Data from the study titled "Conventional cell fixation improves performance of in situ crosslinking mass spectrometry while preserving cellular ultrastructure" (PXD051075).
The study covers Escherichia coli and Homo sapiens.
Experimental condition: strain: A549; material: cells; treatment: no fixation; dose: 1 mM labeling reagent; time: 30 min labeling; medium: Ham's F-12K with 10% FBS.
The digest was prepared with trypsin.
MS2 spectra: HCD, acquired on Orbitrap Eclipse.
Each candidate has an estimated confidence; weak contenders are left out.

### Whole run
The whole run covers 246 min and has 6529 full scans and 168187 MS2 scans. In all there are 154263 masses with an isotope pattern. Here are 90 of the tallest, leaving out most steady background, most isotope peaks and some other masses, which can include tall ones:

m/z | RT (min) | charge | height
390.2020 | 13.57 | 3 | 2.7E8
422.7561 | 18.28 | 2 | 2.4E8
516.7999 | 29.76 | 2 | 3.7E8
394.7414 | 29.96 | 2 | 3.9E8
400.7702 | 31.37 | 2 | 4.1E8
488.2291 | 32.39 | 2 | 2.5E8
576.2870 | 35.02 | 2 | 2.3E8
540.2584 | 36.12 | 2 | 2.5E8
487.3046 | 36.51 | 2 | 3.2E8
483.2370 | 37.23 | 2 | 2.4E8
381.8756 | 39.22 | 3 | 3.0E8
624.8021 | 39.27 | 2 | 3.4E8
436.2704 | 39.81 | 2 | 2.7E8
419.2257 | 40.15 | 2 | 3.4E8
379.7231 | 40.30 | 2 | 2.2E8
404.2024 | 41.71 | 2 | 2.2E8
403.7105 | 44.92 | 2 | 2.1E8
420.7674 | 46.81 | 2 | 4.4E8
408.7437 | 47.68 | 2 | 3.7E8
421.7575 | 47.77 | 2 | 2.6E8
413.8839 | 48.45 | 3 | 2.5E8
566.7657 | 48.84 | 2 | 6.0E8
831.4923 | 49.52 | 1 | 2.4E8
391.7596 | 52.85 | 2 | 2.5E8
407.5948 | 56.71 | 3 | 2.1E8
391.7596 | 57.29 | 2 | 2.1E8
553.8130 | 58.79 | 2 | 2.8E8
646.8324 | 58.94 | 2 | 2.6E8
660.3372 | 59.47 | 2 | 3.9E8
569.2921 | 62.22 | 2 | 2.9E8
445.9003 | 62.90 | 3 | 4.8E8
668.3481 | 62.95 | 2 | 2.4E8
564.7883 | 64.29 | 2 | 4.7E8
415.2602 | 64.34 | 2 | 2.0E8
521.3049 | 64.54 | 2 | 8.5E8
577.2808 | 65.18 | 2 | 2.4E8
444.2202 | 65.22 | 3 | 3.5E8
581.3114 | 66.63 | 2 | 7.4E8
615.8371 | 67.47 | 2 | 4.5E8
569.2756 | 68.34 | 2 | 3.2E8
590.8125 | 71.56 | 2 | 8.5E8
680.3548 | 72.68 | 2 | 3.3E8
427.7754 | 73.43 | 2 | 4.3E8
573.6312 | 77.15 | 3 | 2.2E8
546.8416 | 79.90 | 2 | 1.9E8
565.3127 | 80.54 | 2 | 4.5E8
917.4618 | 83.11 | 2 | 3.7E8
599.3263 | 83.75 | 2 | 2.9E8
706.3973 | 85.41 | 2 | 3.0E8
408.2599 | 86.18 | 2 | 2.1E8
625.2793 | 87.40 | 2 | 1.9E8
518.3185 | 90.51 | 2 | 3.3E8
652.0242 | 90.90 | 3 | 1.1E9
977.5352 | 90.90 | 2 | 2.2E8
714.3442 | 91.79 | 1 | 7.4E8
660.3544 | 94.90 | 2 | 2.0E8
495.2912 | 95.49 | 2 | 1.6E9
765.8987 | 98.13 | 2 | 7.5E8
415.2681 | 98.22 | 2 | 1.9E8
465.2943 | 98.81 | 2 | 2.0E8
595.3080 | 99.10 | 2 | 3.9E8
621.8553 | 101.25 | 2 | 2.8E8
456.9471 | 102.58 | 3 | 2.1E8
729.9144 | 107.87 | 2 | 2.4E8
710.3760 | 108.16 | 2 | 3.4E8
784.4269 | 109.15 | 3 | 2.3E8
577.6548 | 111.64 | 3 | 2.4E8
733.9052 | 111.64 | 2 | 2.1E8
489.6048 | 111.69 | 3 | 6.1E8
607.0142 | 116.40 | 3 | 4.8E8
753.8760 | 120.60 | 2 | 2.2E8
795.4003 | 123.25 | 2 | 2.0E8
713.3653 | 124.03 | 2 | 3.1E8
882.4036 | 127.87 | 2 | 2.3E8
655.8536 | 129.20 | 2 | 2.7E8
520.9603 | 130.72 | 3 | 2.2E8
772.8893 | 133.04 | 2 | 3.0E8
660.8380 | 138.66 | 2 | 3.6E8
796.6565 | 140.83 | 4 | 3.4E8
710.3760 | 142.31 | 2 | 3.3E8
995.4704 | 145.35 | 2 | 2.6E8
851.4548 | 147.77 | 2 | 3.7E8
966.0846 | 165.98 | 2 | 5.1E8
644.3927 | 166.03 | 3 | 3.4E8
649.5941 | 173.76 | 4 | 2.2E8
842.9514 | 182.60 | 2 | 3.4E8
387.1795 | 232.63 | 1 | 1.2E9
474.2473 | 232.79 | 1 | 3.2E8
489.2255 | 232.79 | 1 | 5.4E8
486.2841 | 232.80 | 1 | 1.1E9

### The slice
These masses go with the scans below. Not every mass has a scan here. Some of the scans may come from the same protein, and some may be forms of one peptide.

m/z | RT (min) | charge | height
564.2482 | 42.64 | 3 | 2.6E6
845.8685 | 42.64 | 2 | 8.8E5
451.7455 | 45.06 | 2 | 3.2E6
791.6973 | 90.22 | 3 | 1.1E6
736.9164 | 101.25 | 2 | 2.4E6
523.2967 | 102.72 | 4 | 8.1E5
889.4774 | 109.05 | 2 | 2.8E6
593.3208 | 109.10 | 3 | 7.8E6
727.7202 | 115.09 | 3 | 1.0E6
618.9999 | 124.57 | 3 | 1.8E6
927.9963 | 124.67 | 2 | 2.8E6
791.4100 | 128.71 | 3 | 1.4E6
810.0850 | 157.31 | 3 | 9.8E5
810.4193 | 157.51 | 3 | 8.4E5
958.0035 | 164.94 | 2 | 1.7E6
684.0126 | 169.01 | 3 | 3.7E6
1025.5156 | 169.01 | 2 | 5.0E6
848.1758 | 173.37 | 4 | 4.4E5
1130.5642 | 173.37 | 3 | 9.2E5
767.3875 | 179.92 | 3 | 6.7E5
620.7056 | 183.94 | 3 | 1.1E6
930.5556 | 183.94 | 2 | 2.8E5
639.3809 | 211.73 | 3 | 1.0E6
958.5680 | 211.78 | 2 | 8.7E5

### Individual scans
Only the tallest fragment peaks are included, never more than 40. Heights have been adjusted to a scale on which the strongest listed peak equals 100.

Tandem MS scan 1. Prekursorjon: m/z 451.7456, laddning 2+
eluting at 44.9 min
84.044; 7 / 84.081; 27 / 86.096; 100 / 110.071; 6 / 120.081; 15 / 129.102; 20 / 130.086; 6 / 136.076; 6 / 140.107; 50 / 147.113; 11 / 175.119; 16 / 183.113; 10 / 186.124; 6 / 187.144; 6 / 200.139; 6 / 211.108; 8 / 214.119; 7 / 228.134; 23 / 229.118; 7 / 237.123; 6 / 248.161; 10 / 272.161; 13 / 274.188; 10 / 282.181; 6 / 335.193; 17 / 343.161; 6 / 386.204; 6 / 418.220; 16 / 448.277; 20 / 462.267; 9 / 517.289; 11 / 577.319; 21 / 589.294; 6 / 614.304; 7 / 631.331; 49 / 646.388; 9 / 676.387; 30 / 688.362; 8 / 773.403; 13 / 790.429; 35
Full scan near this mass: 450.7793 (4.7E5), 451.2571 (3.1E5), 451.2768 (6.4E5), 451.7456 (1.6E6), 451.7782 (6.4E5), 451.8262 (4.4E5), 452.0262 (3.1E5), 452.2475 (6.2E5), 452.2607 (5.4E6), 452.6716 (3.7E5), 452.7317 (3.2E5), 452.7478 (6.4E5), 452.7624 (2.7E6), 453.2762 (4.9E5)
Candidate: SK[Propionyl]NVGWR (prob. 0.90)
From: DNA repair nuclease/redox regulator APEX1 (APEX1, P27695)
Annotated peaks:
y1: 175.119
b2: 272.161
b3: 386.204
y3: 418.220
y4: 517.289
y5-NH3: 614.304
y5: 631.331

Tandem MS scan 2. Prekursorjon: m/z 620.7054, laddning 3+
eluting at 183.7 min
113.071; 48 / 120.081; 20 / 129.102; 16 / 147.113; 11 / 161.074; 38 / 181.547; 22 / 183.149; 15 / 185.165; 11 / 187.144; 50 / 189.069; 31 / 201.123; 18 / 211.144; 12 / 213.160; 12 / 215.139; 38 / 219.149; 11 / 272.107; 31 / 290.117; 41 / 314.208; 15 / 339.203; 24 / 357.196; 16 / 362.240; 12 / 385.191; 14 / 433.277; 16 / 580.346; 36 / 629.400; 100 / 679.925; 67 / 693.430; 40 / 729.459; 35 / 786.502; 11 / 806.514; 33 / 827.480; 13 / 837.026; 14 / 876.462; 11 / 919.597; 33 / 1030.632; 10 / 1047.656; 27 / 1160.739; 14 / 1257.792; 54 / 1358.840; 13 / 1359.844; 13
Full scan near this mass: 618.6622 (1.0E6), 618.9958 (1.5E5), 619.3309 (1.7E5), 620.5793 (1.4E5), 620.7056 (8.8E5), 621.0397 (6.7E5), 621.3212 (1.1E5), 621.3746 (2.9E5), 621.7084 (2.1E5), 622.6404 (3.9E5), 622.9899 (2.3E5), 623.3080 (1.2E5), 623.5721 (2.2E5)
Candidate: GMTLVTPLQLLLFASKK (prob. 0.99)
From: ATP-dependent RNA helicase A (DHX9, Q08211)
Annotated peaks:
imm(F): 120.081
y1-H2O: 129.102
y1: 147.113
a2: 161.074
internal PL-CO: 183.149
internal LV-CO: 185.165
internal TL-CO: 187.144
b2: 189.069
internal VT: 201.123
internal PL: 211.144
internal LV: 213.160
internal TL: 215.139
b3-H2O: 272.107
b3: 290.117
internal TLV: 314.208
internal PLQ: 339.203
y3: 362.240
b4-H2O: 385.191
y4: 433.277
y5: 580.346
y11++: 629.400
y12++: 679.925
y6: 693.430
y13++: 729.459
y7: 806.514
y8: 919.597
y9-NH3: 1030.632
y9: 1047.656
y10: 1160.739
y11: 1257.792
y12: 1358.840
y12 M+1: 1359.844

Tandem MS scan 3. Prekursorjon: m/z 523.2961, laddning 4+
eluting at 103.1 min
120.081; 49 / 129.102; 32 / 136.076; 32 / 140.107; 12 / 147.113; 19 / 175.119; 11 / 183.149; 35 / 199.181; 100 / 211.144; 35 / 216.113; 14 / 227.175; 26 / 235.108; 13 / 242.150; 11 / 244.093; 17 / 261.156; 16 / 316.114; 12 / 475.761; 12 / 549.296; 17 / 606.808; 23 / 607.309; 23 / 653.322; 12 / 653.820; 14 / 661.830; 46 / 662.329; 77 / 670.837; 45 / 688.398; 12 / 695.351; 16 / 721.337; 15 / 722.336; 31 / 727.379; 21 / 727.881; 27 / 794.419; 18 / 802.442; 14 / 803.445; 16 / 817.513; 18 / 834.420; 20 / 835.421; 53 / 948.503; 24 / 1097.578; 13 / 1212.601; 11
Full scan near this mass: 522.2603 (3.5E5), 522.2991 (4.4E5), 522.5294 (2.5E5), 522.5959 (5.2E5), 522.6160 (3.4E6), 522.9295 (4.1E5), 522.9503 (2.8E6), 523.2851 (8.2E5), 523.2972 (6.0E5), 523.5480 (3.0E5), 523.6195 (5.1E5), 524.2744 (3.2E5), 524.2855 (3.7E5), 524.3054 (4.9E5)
Candidate: QLYHLGVVEAYSGLTK[Propionyl]KK (prob. 0.20); or QLYHLGVVEAYSGLTKK[Propionyl]K (prob. 0.15); or something unlisted (prob. 0.65)
From: ATP-dependent RNA helicase A (DHX9, Q08211), if the peptide is right
Annotated peaks, taking the likeliest candidate:
y1-H2O: 129.102
imm(Y): 136.076
y1: 147.113
b2: 242.150
b6-NH3: 695.351
b7-NH3: 794.419
y7: 817.513

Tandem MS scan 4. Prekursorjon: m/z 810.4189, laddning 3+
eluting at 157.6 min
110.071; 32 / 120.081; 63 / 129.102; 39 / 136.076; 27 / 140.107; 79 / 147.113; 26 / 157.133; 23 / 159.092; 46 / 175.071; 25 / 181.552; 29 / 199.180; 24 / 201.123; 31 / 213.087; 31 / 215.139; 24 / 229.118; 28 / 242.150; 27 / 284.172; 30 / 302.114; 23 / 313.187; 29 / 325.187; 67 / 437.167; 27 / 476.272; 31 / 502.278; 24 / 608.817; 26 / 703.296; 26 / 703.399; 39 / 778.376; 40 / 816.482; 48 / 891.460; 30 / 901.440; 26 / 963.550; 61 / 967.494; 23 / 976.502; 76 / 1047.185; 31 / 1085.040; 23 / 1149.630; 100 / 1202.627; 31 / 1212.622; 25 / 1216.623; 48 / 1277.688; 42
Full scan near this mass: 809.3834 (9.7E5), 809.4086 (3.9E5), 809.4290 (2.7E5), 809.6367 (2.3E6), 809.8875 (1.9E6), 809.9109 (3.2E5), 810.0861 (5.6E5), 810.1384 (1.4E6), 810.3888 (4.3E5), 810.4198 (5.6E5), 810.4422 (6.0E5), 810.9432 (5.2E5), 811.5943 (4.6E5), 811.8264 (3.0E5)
Candidate: K[Propionyl]GLDWVKEEAPDILC[Carbamidomethyl]LQETK selected as M+1 (prob. 0.40); or something unlisted (prob. 0.60)
From: DNA repair nuclease/redox regulator APEX1 (APEX1, P27695), if the peptide is right
Annotated peaks:
y1-H2O: 129.102
y1: 147.113
a1: 157.133
imm(W): 159.092
b2: 242.150
y10++: 608.817
y6: 778.376
y7: 891.460
y18-H2O++: 1085.040
b10: 1212.622
y10: 1216.623

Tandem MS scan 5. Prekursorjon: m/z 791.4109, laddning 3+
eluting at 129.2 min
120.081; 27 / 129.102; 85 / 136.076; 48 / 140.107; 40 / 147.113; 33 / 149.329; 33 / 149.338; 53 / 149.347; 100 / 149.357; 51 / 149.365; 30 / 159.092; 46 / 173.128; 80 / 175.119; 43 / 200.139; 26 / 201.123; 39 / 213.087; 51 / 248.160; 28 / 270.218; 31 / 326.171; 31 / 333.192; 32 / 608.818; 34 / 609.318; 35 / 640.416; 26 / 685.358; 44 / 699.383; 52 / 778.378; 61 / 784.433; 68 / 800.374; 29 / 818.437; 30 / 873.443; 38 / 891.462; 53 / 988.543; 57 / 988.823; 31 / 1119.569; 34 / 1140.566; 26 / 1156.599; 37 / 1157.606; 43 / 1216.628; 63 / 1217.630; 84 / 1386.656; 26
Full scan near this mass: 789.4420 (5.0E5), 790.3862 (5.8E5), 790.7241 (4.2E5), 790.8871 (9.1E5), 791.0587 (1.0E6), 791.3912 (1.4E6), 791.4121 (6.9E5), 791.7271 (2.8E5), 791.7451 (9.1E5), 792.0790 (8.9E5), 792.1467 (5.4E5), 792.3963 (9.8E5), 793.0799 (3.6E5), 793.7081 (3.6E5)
Candidate: KGLDWVKEEAPDILC[Carbamidomethyl]LQETK (prob. 0.90)
From: DNA repair nuclease/redox regulator APEX1 (APEX1, P27695)
Annotated peaks:
y1-H2O: 129.102
y1: 147.113
imm(W): 159.092
y2: 248.160
internal PDI: 326.171
y10++: 608.818
y10++ M+1: 609.318
b6: 699.383
y6: 778.378
y7-H2O: 873.443
y7: 891.462
y9: 1119.569
b10: 1156.599
b10 M+1: 1157.606
y10: 1216.628
y10 M+1: 1217.630

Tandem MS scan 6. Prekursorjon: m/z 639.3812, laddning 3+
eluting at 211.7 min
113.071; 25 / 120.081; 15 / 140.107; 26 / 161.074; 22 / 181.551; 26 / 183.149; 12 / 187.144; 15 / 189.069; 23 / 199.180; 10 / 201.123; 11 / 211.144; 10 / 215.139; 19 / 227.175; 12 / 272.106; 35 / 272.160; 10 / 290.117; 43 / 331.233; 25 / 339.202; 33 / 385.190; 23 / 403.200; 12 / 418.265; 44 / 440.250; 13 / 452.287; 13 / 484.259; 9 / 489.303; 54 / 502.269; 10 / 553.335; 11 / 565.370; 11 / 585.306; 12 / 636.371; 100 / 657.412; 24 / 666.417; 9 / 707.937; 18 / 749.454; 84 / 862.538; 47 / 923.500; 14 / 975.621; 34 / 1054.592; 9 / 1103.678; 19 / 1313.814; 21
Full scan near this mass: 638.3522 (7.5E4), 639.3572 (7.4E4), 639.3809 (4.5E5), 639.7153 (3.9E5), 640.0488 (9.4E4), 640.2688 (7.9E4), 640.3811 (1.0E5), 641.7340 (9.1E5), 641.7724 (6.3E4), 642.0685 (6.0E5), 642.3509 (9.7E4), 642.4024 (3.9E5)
Against scan 2, the neutral mass is about 56.03 Da heavier. The peaks in common include scan 2's b2 and b3. Moved by the same mass: scan 2's y3 to 418.265, y4 to 489.303, y5 to 636.371, y6 to 749.454, y7 to 862.538.
Candidate: GMTLVTPLQLLLFASK[Propionyl]K (prob. 0.90)
From: ATP-dependent RNA helicase A (DHX9, Q08211)
Annotated peaks:
imm(F): 120.081
a2: 161.074
internal PL-CO: 183.149
internal TL-CO: 187.144
b2: 189.069
internal LL-CO: 199.180
y3-NH3++: 201.123
internal PL: 211.144
internal TL: 215.139
internal LL: 227.175
b3-H2O: 272.106
internal SK[Propionyl]: 272.160
b3: 290.117
y2: 331.233
internal PLQ: 339.202
b4-H2O: 385.190
b4: 403.200
y3: 418.265
internal TPLQ: 440.250
internal PLQL: 452.287
b5-H2O: 484.259
y4: 489.303
b5: 502.269
internal PLQLL: 565.370
b6-H2O: 585.306
y5: 636.371
y11++: 657.412
y12++: 707.937
y6: 749.454
y7: 862.538
b9-H2O: 923.500
y8: 975.621
b10: 1054.592
y9: 1103.678
y11: 1313.814

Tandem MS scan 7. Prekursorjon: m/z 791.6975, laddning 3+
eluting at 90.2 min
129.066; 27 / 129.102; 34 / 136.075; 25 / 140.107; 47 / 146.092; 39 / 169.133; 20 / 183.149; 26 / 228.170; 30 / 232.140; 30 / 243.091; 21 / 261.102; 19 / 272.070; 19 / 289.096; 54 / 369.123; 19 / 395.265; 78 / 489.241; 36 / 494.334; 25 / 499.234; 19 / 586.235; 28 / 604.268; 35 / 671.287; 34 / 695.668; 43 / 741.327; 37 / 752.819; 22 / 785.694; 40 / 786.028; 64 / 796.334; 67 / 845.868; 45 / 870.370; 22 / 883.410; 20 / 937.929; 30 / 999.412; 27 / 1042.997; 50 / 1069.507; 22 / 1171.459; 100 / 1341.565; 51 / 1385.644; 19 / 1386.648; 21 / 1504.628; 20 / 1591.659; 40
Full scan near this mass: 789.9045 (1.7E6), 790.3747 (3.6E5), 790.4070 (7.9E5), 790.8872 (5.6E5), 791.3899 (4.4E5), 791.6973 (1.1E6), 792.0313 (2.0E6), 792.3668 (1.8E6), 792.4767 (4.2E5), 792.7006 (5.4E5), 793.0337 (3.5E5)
Candidate: QC[Carbamidomethyl]PLK[Propionyl]VSYGIGDEEHDQEGR (prob. 0.90)
From: DNA repair nuclease/redox regulator APEX1 (APEX1, P27695)
Annotated peaks:
imm(Y): 136.075
y2: 232.140
a2: 261.102
b2-NH3: 272.070
b2: 289.096
b3-NH3: 369.123
internal PLK[Propionyl]: 395.265
y4: 489.241
internal PLK[Propionyl]V: 494.334
b4: 499.234
y10++: 586.235
y5: 604.268
y12++: 671.287
y18+++: 695.668
y6: 741.327
y13++: 752.819
precursor-H2O+++: 785.694
precursor-NH3+++: 786.028
y14++: 796.334
y15++: 845.868
y7: 870.370
y16++: 937.929
y8: 999.412
y18++: 1042.997
y10: 1171.459
y12: 1341.565
y13: 1504.628
y14: 1591.659

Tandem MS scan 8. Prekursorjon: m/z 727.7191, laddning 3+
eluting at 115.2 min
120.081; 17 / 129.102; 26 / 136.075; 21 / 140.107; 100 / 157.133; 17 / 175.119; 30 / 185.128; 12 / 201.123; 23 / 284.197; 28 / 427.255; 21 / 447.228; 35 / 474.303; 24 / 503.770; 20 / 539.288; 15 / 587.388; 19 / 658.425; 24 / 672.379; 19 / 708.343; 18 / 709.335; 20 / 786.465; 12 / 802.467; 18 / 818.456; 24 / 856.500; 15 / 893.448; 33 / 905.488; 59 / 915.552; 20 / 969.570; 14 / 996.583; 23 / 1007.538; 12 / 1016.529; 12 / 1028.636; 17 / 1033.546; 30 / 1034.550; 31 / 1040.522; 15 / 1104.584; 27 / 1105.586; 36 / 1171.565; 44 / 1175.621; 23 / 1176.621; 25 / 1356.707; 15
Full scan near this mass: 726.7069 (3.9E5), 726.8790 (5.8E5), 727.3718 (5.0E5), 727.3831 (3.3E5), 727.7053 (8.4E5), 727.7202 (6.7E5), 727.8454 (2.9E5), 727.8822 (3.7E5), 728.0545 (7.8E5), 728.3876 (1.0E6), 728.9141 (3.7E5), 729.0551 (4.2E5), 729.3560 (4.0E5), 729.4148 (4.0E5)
Candidate: EHGSNK[Propionyl]K[Propionyl]LAAQSC[Carbamidomethyl]ALSLVR (prob. 0.85); or something unlisted (prob. 0.15)
From: ATP-dependent RNA helicase A (DHX9, Q08211)
Annotated peaks:
y1: 175.119
b7++: 447.228
y4: 474.303
b8++: 503.770
b9++: 539.288
y5: 587.388
y6: 658.425
y7: 818.456
b7: 893.448
y8: 905.488
y9-NH3: 1016.529
y9: 1033.546
y9 M+1: 1034.550
y10: 1104.584
y10 M+1: 1105.586
y11: 1175.621
y11 M+1: 1176.621

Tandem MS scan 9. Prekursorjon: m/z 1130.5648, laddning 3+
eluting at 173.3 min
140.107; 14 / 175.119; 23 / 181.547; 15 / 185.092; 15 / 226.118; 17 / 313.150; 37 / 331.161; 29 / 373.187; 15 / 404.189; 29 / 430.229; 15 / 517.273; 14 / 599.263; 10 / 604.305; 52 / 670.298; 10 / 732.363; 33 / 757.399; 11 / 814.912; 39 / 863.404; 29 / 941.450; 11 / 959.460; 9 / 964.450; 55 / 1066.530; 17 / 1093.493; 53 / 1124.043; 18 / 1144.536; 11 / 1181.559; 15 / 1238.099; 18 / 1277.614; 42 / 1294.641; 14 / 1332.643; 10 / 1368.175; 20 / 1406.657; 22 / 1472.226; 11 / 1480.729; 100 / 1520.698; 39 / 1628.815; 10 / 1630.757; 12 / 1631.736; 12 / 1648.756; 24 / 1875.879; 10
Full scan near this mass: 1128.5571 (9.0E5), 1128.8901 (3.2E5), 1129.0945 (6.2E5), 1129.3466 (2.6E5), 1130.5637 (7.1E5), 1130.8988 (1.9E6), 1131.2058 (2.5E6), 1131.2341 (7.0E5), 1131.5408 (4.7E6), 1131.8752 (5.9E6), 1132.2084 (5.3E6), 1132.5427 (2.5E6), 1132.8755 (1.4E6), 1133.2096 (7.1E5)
Candidate: TTQVPQFILDDFIQN[Deamidated]DRAAEC[Carbamidomethyl]NIVVTQPR (prob. 0.90)
From: ATP-dependent RNA helicase A (DHX9, Q08211)
Annotated peaks:
y1: 175.119
b2-H2O: 185.092
internal PQ: 226.118
b3-H2O: 313.150
b3: 331.161
internal PQF: 373.187
b4: 430.229
y13++: 757.399
y14++: 814.912
y18++: 1066.530
y19++: 1124.043
y20++: 1181.559
y21++: 1238.099
y22++: 1294.641
y23++: 1368.175
y25-NH3++: 1472.226
y25++: 1480.729
y14: 1628.815

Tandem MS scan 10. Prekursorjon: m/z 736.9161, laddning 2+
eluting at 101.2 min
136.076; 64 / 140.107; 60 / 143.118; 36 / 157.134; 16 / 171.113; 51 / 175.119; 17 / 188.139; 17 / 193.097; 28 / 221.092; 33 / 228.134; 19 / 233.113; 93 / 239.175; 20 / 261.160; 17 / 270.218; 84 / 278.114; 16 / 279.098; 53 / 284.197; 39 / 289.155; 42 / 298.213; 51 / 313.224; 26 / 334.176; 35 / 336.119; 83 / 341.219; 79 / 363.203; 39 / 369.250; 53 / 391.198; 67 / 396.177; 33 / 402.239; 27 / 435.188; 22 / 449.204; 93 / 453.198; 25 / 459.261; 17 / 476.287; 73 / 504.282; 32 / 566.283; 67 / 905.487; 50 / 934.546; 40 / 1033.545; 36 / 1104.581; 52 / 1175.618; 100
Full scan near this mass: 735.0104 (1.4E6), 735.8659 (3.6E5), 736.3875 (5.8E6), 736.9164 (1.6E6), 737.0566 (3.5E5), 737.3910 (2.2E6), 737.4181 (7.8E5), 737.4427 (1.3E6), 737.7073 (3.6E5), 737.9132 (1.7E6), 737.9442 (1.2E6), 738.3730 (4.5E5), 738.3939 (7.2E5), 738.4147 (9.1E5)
Candidate: K[Propionyl]LAAQSC[Carbamidomethyl]ALSLVR (prob. 0.40); or something unlisted (prob. 0.60)
From: ATP-dependent RNA helicase A (DHX9, Q08211), if the peptide is right
Annotated peaks:
a1: 157.134
y1: 175.119
a2: 270.218
b2: 298.213
b3: 369.250
y8: 905.487
y9: 1033.545
y10: 1104.581
y11: 1175.618

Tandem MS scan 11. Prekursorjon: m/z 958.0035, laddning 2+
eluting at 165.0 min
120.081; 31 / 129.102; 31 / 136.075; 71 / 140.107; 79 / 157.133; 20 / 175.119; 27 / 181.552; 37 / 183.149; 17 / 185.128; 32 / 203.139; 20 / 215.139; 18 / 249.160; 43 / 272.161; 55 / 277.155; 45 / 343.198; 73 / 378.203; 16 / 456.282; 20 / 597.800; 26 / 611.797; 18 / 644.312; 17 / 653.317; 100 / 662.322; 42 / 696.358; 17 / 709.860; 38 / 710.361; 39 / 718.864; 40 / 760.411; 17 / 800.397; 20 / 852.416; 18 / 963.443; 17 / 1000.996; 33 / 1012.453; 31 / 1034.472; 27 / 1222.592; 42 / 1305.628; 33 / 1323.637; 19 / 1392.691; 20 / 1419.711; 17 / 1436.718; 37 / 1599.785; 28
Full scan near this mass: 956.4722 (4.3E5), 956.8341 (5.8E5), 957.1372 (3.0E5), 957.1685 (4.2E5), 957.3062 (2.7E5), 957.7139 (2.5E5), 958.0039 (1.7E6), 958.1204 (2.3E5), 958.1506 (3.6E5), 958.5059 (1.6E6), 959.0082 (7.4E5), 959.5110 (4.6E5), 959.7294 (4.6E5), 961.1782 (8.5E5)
Candidate: SK[Propionyl]ALGSDHC[Carbamidomethyl]PITLYLAL (prob. 0.90)
From: DNA repair nuclease/redox regulator APEX1 (APEX1, P27695)
Annotated peaks:
imm(Y): 136.075
y2-H2O: 185.128
y2: 203.139
internal IT: 215.139
internal LY-CO: 249.160
b2: 272.161
internal LY: 277.155
b3: 343.198
internal TLY: 378.203
b4: 456.282
b11++: 611.797
b12-H2O++: 653.317
b12++: 662.322
b13-H2O++: 709.860
b13-H2O++ M+1: 710.361
b13++: 718.864
b14++: 800.397
b8: 852.416
b9: 1012.453
b11: 1222.592
b12-H2O: 1305.628
b12: 1323.637
b13: 1436.718
b14: 1599.785

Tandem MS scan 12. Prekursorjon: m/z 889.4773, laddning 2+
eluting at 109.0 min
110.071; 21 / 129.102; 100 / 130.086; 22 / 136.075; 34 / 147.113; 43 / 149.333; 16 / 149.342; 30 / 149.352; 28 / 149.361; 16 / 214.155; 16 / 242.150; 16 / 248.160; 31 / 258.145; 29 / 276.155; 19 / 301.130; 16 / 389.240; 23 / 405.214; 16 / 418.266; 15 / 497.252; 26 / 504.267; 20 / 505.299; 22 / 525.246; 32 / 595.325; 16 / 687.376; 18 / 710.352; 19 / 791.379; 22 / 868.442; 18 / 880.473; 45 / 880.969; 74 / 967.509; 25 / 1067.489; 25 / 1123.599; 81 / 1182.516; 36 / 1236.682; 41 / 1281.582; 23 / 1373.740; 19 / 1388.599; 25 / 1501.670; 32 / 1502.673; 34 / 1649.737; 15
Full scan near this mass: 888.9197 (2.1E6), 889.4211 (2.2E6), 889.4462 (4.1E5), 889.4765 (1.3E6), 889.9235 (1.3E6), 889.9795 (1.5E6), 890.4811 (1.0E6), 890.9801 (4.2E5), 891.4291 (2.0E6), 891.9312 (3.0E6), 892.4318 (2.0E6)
Candidate: QLYHLGVVEAYSGLTK (prob. 0.99)
From: ATP-dependent RNA helicase A (DHX9, Q08211)
Annotated peaks:
imm(H): 110.071
y1-H2O: 129.102
y1-NH3: 130.086
imm(Y): 136.075
y1: 147.113
a2: 214.155
b2: 242.150
y2: 248.160
internal SGL: 258.145
internal YH: 301.130
b3: 405.214
y4: 418.266
y5: 505.299
b4-NH3: 525.246
y13++: 687.376
y8: 868.442
precursor-H2O++: 880.473
precursor-NH3++: 880.969
y9: 967.509
y11: 1123.599
y12: 1236.682
y13: 1373.740
Looks chimeric with: KFGYVDFESAEDLEK [z=2] - y2 276.155, y3 389.240, y4 504.267, b5 595.325, b6 710.352, y7 791.379, y9 1067.489, y10 1182.516, y11 1281.582, b12 1388.599, y13 1501.670

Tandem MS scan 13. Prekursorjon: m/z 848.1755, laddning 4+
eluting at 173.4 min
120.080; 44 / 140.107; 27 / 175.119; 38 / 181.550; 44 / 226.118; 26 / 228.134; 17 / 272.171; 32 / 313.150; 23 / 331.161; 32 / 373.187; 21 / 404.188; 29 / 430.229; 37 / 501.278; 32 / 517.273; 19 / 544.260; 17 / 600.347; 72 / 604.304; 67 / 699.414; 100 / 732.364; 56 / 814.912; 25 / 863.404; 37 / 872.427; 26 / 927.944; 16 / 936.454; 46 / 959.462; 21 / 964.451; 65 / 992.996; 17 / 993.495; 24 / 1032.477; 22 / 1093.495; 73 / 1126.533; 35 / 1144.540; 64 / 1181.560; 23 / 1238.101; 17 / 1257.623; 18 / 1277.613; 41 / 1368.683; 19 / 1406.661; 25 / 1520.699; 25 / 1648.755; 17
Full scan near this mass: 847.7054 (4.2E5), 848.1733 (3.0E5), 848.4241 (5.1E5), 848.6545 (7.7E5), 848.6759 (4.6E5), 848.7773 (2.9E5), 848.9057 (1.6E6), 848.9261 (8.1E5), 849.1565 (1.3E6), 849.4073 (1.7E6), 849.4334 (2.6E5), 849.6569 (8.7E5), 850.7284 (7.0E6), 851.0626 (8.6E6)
The same neutral mass as scan 9, at another charge and at about the same time. Shared peaks include scan 9's b3, b4, y1, y14++, y20++ and y21++.
Candidate: TTQVPQFILDDFIQN[Deamidated]DRAAEC[Carbamidomethyl]NIVVTQPR (prob. 0.85); or something unlisted (prob. 0.15)
From: ATP-dependent RNA helicase A (DHX9, Q08211)
Annotated peaks:
imm(F): 120.080
y1: 175.119
internal PQ: 226.118
internal QV: 228.134
y2: 272.171
b3-H2O: 313.150
b3: 331.161
internal PQF: 373.187
b4: 430.229
y4: 501.278
y5: 600.347
y6: 699.414
y14++: 814.912
y15++: 872.427
y16-NH3++: 927.944
y16++: 936.454
y17++: 992.996
y17++ M+1: 993.495
y20++: 1181.560
y21++: 1238.101

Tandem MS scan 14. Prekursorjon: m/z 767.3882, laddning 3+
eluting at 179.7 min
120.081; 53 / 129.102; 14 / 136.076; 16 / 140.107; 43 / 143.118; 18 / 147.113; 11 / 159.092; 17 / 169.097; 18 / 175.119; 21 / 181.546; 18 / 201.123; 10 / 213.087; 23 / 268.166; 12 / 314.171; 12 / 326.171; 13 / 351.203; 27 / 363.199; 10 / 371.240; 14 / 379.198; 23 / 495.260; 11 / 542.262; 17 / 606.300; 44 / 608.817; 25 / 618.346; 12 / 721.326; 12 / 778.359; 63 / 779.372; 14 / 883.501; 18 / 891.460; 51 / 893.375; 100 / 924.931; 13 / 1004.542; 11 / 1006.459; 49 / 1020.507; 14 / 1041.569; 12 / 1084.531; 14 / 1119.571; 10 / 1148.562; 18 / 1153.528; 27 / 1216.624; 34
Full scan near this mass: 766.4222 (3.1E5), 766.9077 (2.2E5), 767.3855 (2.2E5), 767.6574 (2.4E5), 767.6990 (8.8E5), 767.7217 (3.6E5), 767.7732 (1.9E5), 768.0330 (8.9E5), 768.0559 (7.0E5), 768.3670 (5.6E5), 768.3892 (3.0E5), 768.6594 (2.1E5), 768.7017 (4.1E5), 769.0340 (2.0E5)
Candidate: GLDWVK[Propionyl]EEAPDILC[Carbamidomethyl]LQETK (prob. 0.35); or something unlisted (prob. 0.65)
From: DNA repair nuclease/redox regulator APEX1 (APEX1, P27695), if the peptide is right
Annotated peaks:
y1-H2O: 129.102
a2: 143.118
y1: 147.113
imm(W): 159.092
internal PDI: 326.171
y10++: 608.817
y5: 618.346
y7: 891.460
y8: 1004.542
b9: 1084.531
y9: 1119.571
y10: 1216.624

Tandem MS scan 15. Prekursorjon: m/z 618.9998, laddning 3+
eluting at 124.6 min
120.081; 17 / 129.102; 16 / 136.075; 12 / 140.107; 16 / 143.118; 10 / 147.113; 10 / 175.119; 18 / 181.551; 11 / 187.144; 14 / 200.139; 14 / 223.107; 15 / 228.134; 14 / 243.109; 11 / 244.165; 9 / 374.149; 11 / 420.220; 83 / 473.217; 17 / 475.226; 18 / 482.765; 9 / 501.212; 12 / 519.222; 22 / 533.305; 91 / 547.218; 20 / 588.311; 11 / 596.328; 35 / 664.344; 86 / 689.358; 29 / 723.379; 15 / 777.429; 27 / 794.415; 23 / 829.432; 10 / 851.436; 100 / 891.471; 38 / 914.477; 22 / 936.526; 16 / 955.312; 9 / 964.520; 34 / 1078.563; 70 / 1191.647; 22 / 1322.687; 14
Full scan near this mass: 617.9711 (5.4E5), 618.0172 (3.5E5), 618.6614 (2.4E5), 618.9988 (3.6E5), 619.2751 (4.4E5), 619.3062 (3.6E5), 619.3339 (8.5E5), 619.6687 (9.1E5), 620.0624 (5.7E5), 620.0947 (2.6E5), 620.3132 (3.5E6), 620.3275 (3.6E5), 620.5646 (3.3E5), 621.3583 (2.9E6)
Candidate: [Gln->pyro-Glu]-QISRPSAAGINLMIGSTR (prob. 0.99)
From: ATP-dependent RNA helicase A (DHX9, Q08211)
Annotated peaks:
y1: 175.119
internal IN-CO: 200.139
internal IN: 228.134
y4: 420.220
b10++: 482.765
y5: 533.305
b12++: 596.328
y6: 664.344
b7: 723.379
y7: 777.429
b8: 794.415
b9: 851.436
y8: 891.471
a10: 936.526
b10: 964.520
b11: 1078.563
b12: 1191.647
b13: 1322.687

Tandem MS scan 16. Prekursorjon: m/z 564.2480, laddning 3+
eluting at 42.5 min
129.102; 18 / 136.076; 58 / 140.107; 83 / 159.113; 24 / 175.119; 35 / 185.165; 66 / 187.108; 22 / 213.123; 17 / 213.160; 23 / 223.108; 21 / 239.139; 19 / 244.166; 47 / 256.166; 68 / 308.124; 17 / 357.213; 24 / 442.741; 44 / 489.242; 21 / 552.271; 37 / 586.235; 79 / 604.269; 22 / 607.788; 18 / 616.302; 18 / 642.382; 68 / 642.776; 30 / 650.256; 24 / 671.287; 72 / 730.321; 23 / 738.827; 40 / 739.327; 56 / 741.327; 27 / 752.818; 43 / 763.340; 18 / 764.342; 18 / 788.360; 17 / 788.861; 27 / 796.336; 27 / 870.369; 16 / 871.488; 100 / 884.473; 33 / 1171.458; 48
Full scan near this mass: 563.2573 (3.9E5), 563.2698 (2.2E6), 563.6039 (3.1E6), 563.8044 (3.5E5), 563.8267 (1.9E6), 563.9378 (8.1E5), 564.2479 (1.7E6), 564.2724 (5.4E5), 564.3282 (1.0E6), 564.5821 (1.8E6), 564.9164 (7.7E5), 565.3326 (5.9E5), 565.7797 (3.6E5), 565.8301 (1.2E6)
Relative to scan 7, the neutral mass is about 682.35 Da lighter. Shared peaks include that scan's y5, y6, y7, y10, y10++, y12++, y13++ and y14++.
Candidate: VSYGIGDEEHDQEGR (prob. 0.99)
From: DNA repair nuclease/redox regulator APEX1 (APEX1, P27695)
Annotated peaks:
imm(Y): 136.076
a2: 159.113
y1: 175.119
b2: 187.108
internal SYG: 308.124
y4: 489.242
y10++: 586.235
y5: 604.269
y11++: 642.776
y12++: 671.287
y6: 741.327
y13++: 752.818
y14++: 796.336
y7: 870.369
y10: 1171.458

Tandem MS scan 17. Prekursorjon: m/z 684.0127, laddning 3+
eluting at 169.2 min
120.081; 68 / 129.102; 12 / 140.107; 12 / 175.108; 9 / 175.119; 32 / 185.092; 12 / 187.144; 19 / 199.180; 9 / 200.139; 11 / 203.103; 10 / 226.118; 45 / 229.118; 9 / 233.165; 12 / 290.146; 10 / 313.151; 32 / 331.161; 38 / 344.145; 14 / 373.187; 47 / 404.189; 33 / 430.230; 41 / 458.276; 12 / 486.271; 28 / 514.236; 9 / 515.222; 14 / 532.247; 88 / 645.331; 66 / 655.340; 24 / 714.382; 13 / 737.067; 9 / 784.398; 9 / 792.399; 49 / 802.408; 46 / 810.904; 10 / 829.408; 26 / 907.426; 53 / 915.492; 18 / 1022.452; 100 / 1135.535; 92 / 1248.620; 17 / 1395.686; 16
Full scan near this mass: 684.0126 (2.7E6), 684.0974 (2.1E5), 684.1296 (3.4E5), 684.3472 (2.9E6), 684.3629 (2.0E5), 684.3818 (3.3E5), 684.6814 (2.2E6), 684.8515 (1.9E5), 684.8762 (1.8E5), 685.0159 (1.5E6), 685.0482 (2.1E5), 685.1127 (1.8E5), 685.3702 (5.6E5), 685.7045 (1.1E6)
Relative to scan 9, this peptide measures about 1339.66 Da lighter. Shared peaks include that scan's b3, b4 and y1. Shifted by that mass, divided by the ion's charge: scan 9's y25++ to 810.904 (y13++ here).
Candidate: TTQVPQFILDDFIQNDR (prob. 0.99)
From: ATP-dependent RNA helicase A (DHX9, Q08211)
Annotated peaks:
imm(F): 120.081
a2: 175.108
y1: 175.119
b2-H2O: 185.092
b2: 203.103
internal PQ: 226.118
internal LD: 229.118
y2: 290.146
b3-H2O: 313.151
b3: 331.161
internal LDD: 344.145
internal PQF: 373.187
y3: 404.189
b4: 430.230
internal PQFI: 486.271
y4-H2O: 514.236
y4-NH3: 515.222
y4: 532.247
y5: 645.331
b6: 655.340
internal PQFILD: 714.382
b7-H2O: 784.398
y6: 792.399
b7: 802.408
y13++: 810.904
y7: 907.426
b8: 915.492
y8: 1022.452
y9: 1135.535
y10: 1248.620
y11: 1395.686

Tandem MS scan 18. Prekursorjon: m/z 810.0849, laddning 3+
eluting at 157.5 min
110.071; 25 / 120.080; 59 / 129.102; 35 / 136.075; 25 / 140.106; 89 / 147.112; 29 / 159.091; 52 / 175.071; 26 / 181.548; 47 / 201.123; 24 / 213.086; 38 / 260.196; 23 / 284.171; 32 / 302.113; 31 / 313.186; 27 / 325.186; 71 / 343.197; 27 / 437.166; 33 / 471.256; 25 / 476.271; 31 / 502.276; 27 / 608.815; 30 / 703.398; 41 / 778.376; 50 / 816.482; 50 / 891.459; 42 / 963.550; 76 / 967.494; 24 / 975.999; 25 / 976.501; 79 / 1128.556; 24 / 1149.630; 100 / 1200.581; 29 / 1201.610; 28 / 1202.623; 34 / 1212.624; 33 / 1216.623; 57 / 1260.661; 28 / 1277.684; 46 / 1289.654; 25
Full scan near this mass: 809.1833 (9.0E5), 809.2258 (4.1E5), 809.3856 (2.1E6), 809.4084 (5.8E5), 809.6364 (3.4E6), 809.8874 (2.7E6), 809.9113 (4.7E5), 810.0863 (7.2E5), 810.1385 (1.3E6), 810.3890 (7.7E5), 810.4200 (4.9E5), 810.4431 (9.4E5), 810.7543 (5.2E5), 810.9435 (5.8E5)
Candidate: K[Propionyl]GLDWVKEEAPDILC[Carbamidomethyl]LQETK (prob. 0.35); or something unlisted (prob. 0.65)
From: DNA repair nuclease/redox regulator APEX1 (APEX1, P27695), if the peptide is right
Annotated peaks:
y1-H2O: 129.102
y1: 147.112
imm(W): 159.091
y10++: 608.815
y6: 778.376
y7: 891.459
b10: 1212.624
y10: 1216.623

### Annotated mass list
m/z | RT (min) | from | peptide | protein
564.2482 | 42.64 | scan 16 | VSYGIGDEEHDQEGR | APEX1
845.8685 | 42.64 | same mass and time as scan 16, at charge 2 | VSYGIGDEEHDQEGR | APEX1
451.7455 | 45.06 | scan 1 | SK[Propionyl]NVGWR | APEX1
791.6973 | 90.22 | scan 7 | QC[Carbamidomethyl]PLK[Propionyl]VSYGIGDEEHDQEGR | APEX1
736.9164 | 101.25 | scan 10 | K[Propionyl]LAAQSC[Carbamidomethyl]ALSLVR (only a guess) | DHX9, if the peptide is right
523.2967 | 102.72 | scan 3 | QLYHLGVVEAYSGLTK[Propionyl]KK (only a guess) | DHX9, if the peptide is right
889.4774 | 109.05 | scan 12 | QLYHLGVVEAYSGLTK | DHX9
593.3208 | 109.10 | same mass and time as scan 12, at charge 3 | QLYHLGVVEAYSGLTK | DHX9
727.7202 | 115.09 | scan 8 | EHGSNK[Propionyl]K[Propionyl]LAAQSC[Carbamidomethyl]ALSLVR | DHX9
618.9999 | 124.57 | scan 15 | [Gln->pyro-Glu]-QISRPSAAGINLMIGSTR | DHX9
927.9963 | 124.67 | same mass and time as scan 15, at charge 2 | [Gln->pyro-Glu]-QISRPSAAGINLMIGSTR | DHX9
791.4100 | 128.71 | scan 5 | KGLDWVKEEAPDILC[Carbamidomethyl]LQETK | APEX1
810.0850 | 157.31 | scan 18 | K[Propionyl]GLDWVKEEAPDILC[Carbamidomethyl]LQETK (only a guess) | APEX1, if the peptide is right
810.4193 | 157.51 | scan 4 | K[Propionyl]GLDWVKEEAPDILC[Carbamidomethyl]LQETK selected as M+1 (only a guess) | APEX1, if the peptide is right
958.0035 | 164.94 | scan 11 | SK[Propionyl]ALGSDHC[Carbamidomethyl]PITLYLAL | APEX1
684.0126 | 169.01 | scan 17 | TTQVPQFILDDFIQNDR | DHX9
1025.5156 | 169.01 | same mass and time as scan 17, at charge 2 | TTQVPQFILDDFIQNDR | DHX9
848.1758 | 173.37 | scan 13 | TTQVPQFILDDFIQN[Deamidated]DRAAEC[Carbamidomethyl]NIVVTQPR | DHX9
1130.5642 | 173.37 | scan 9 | TTQVPQFILDDFIQN[Deamidated]DRAAEC[Carbamidomethyl]NIVVTQPR | DHX9
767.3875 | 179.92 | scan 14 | GLDWVK[Propionyl]EEAPDILC[Carbamidomethyl]LQETK (only a guess) | APEX1, if the peptide is right
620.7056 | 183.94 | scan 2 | GMTLVTPLQLLLFASKK | DHX9
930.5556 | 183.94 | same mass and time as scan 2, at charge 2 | GMTLVTPLQLLLFASKK | DHX9
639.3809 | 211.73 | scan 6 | GMTLVTPLQLLLFASK[Propionyl]K | DHX9
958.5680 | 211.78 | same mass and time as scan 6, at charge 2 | GMTLVTPLQLLLFASK[Propionyl]K | DHX9

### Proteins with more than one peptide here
- Scans 1, 5, 7, 11 and 16: 5 peptides of DNA repair nuclease/redox regulator APEX1 (APEX1, P27695). These scans cover residues 79-98, 137-156, 275-281 and 302-318 of its 318 residues. Scans 4, 14 and 18 may belong here too.
- Scans 2, 6, 8, 9, 12, 13, 15 and 17: 6 peptides of ATP-dependent RNA helicase A (DHX9, Q08211). These scans cover residues 230-264, 418-446, 1058-1074 and 1137-1154 of its 1270 residues. Scans 3 and 10 may belong here too.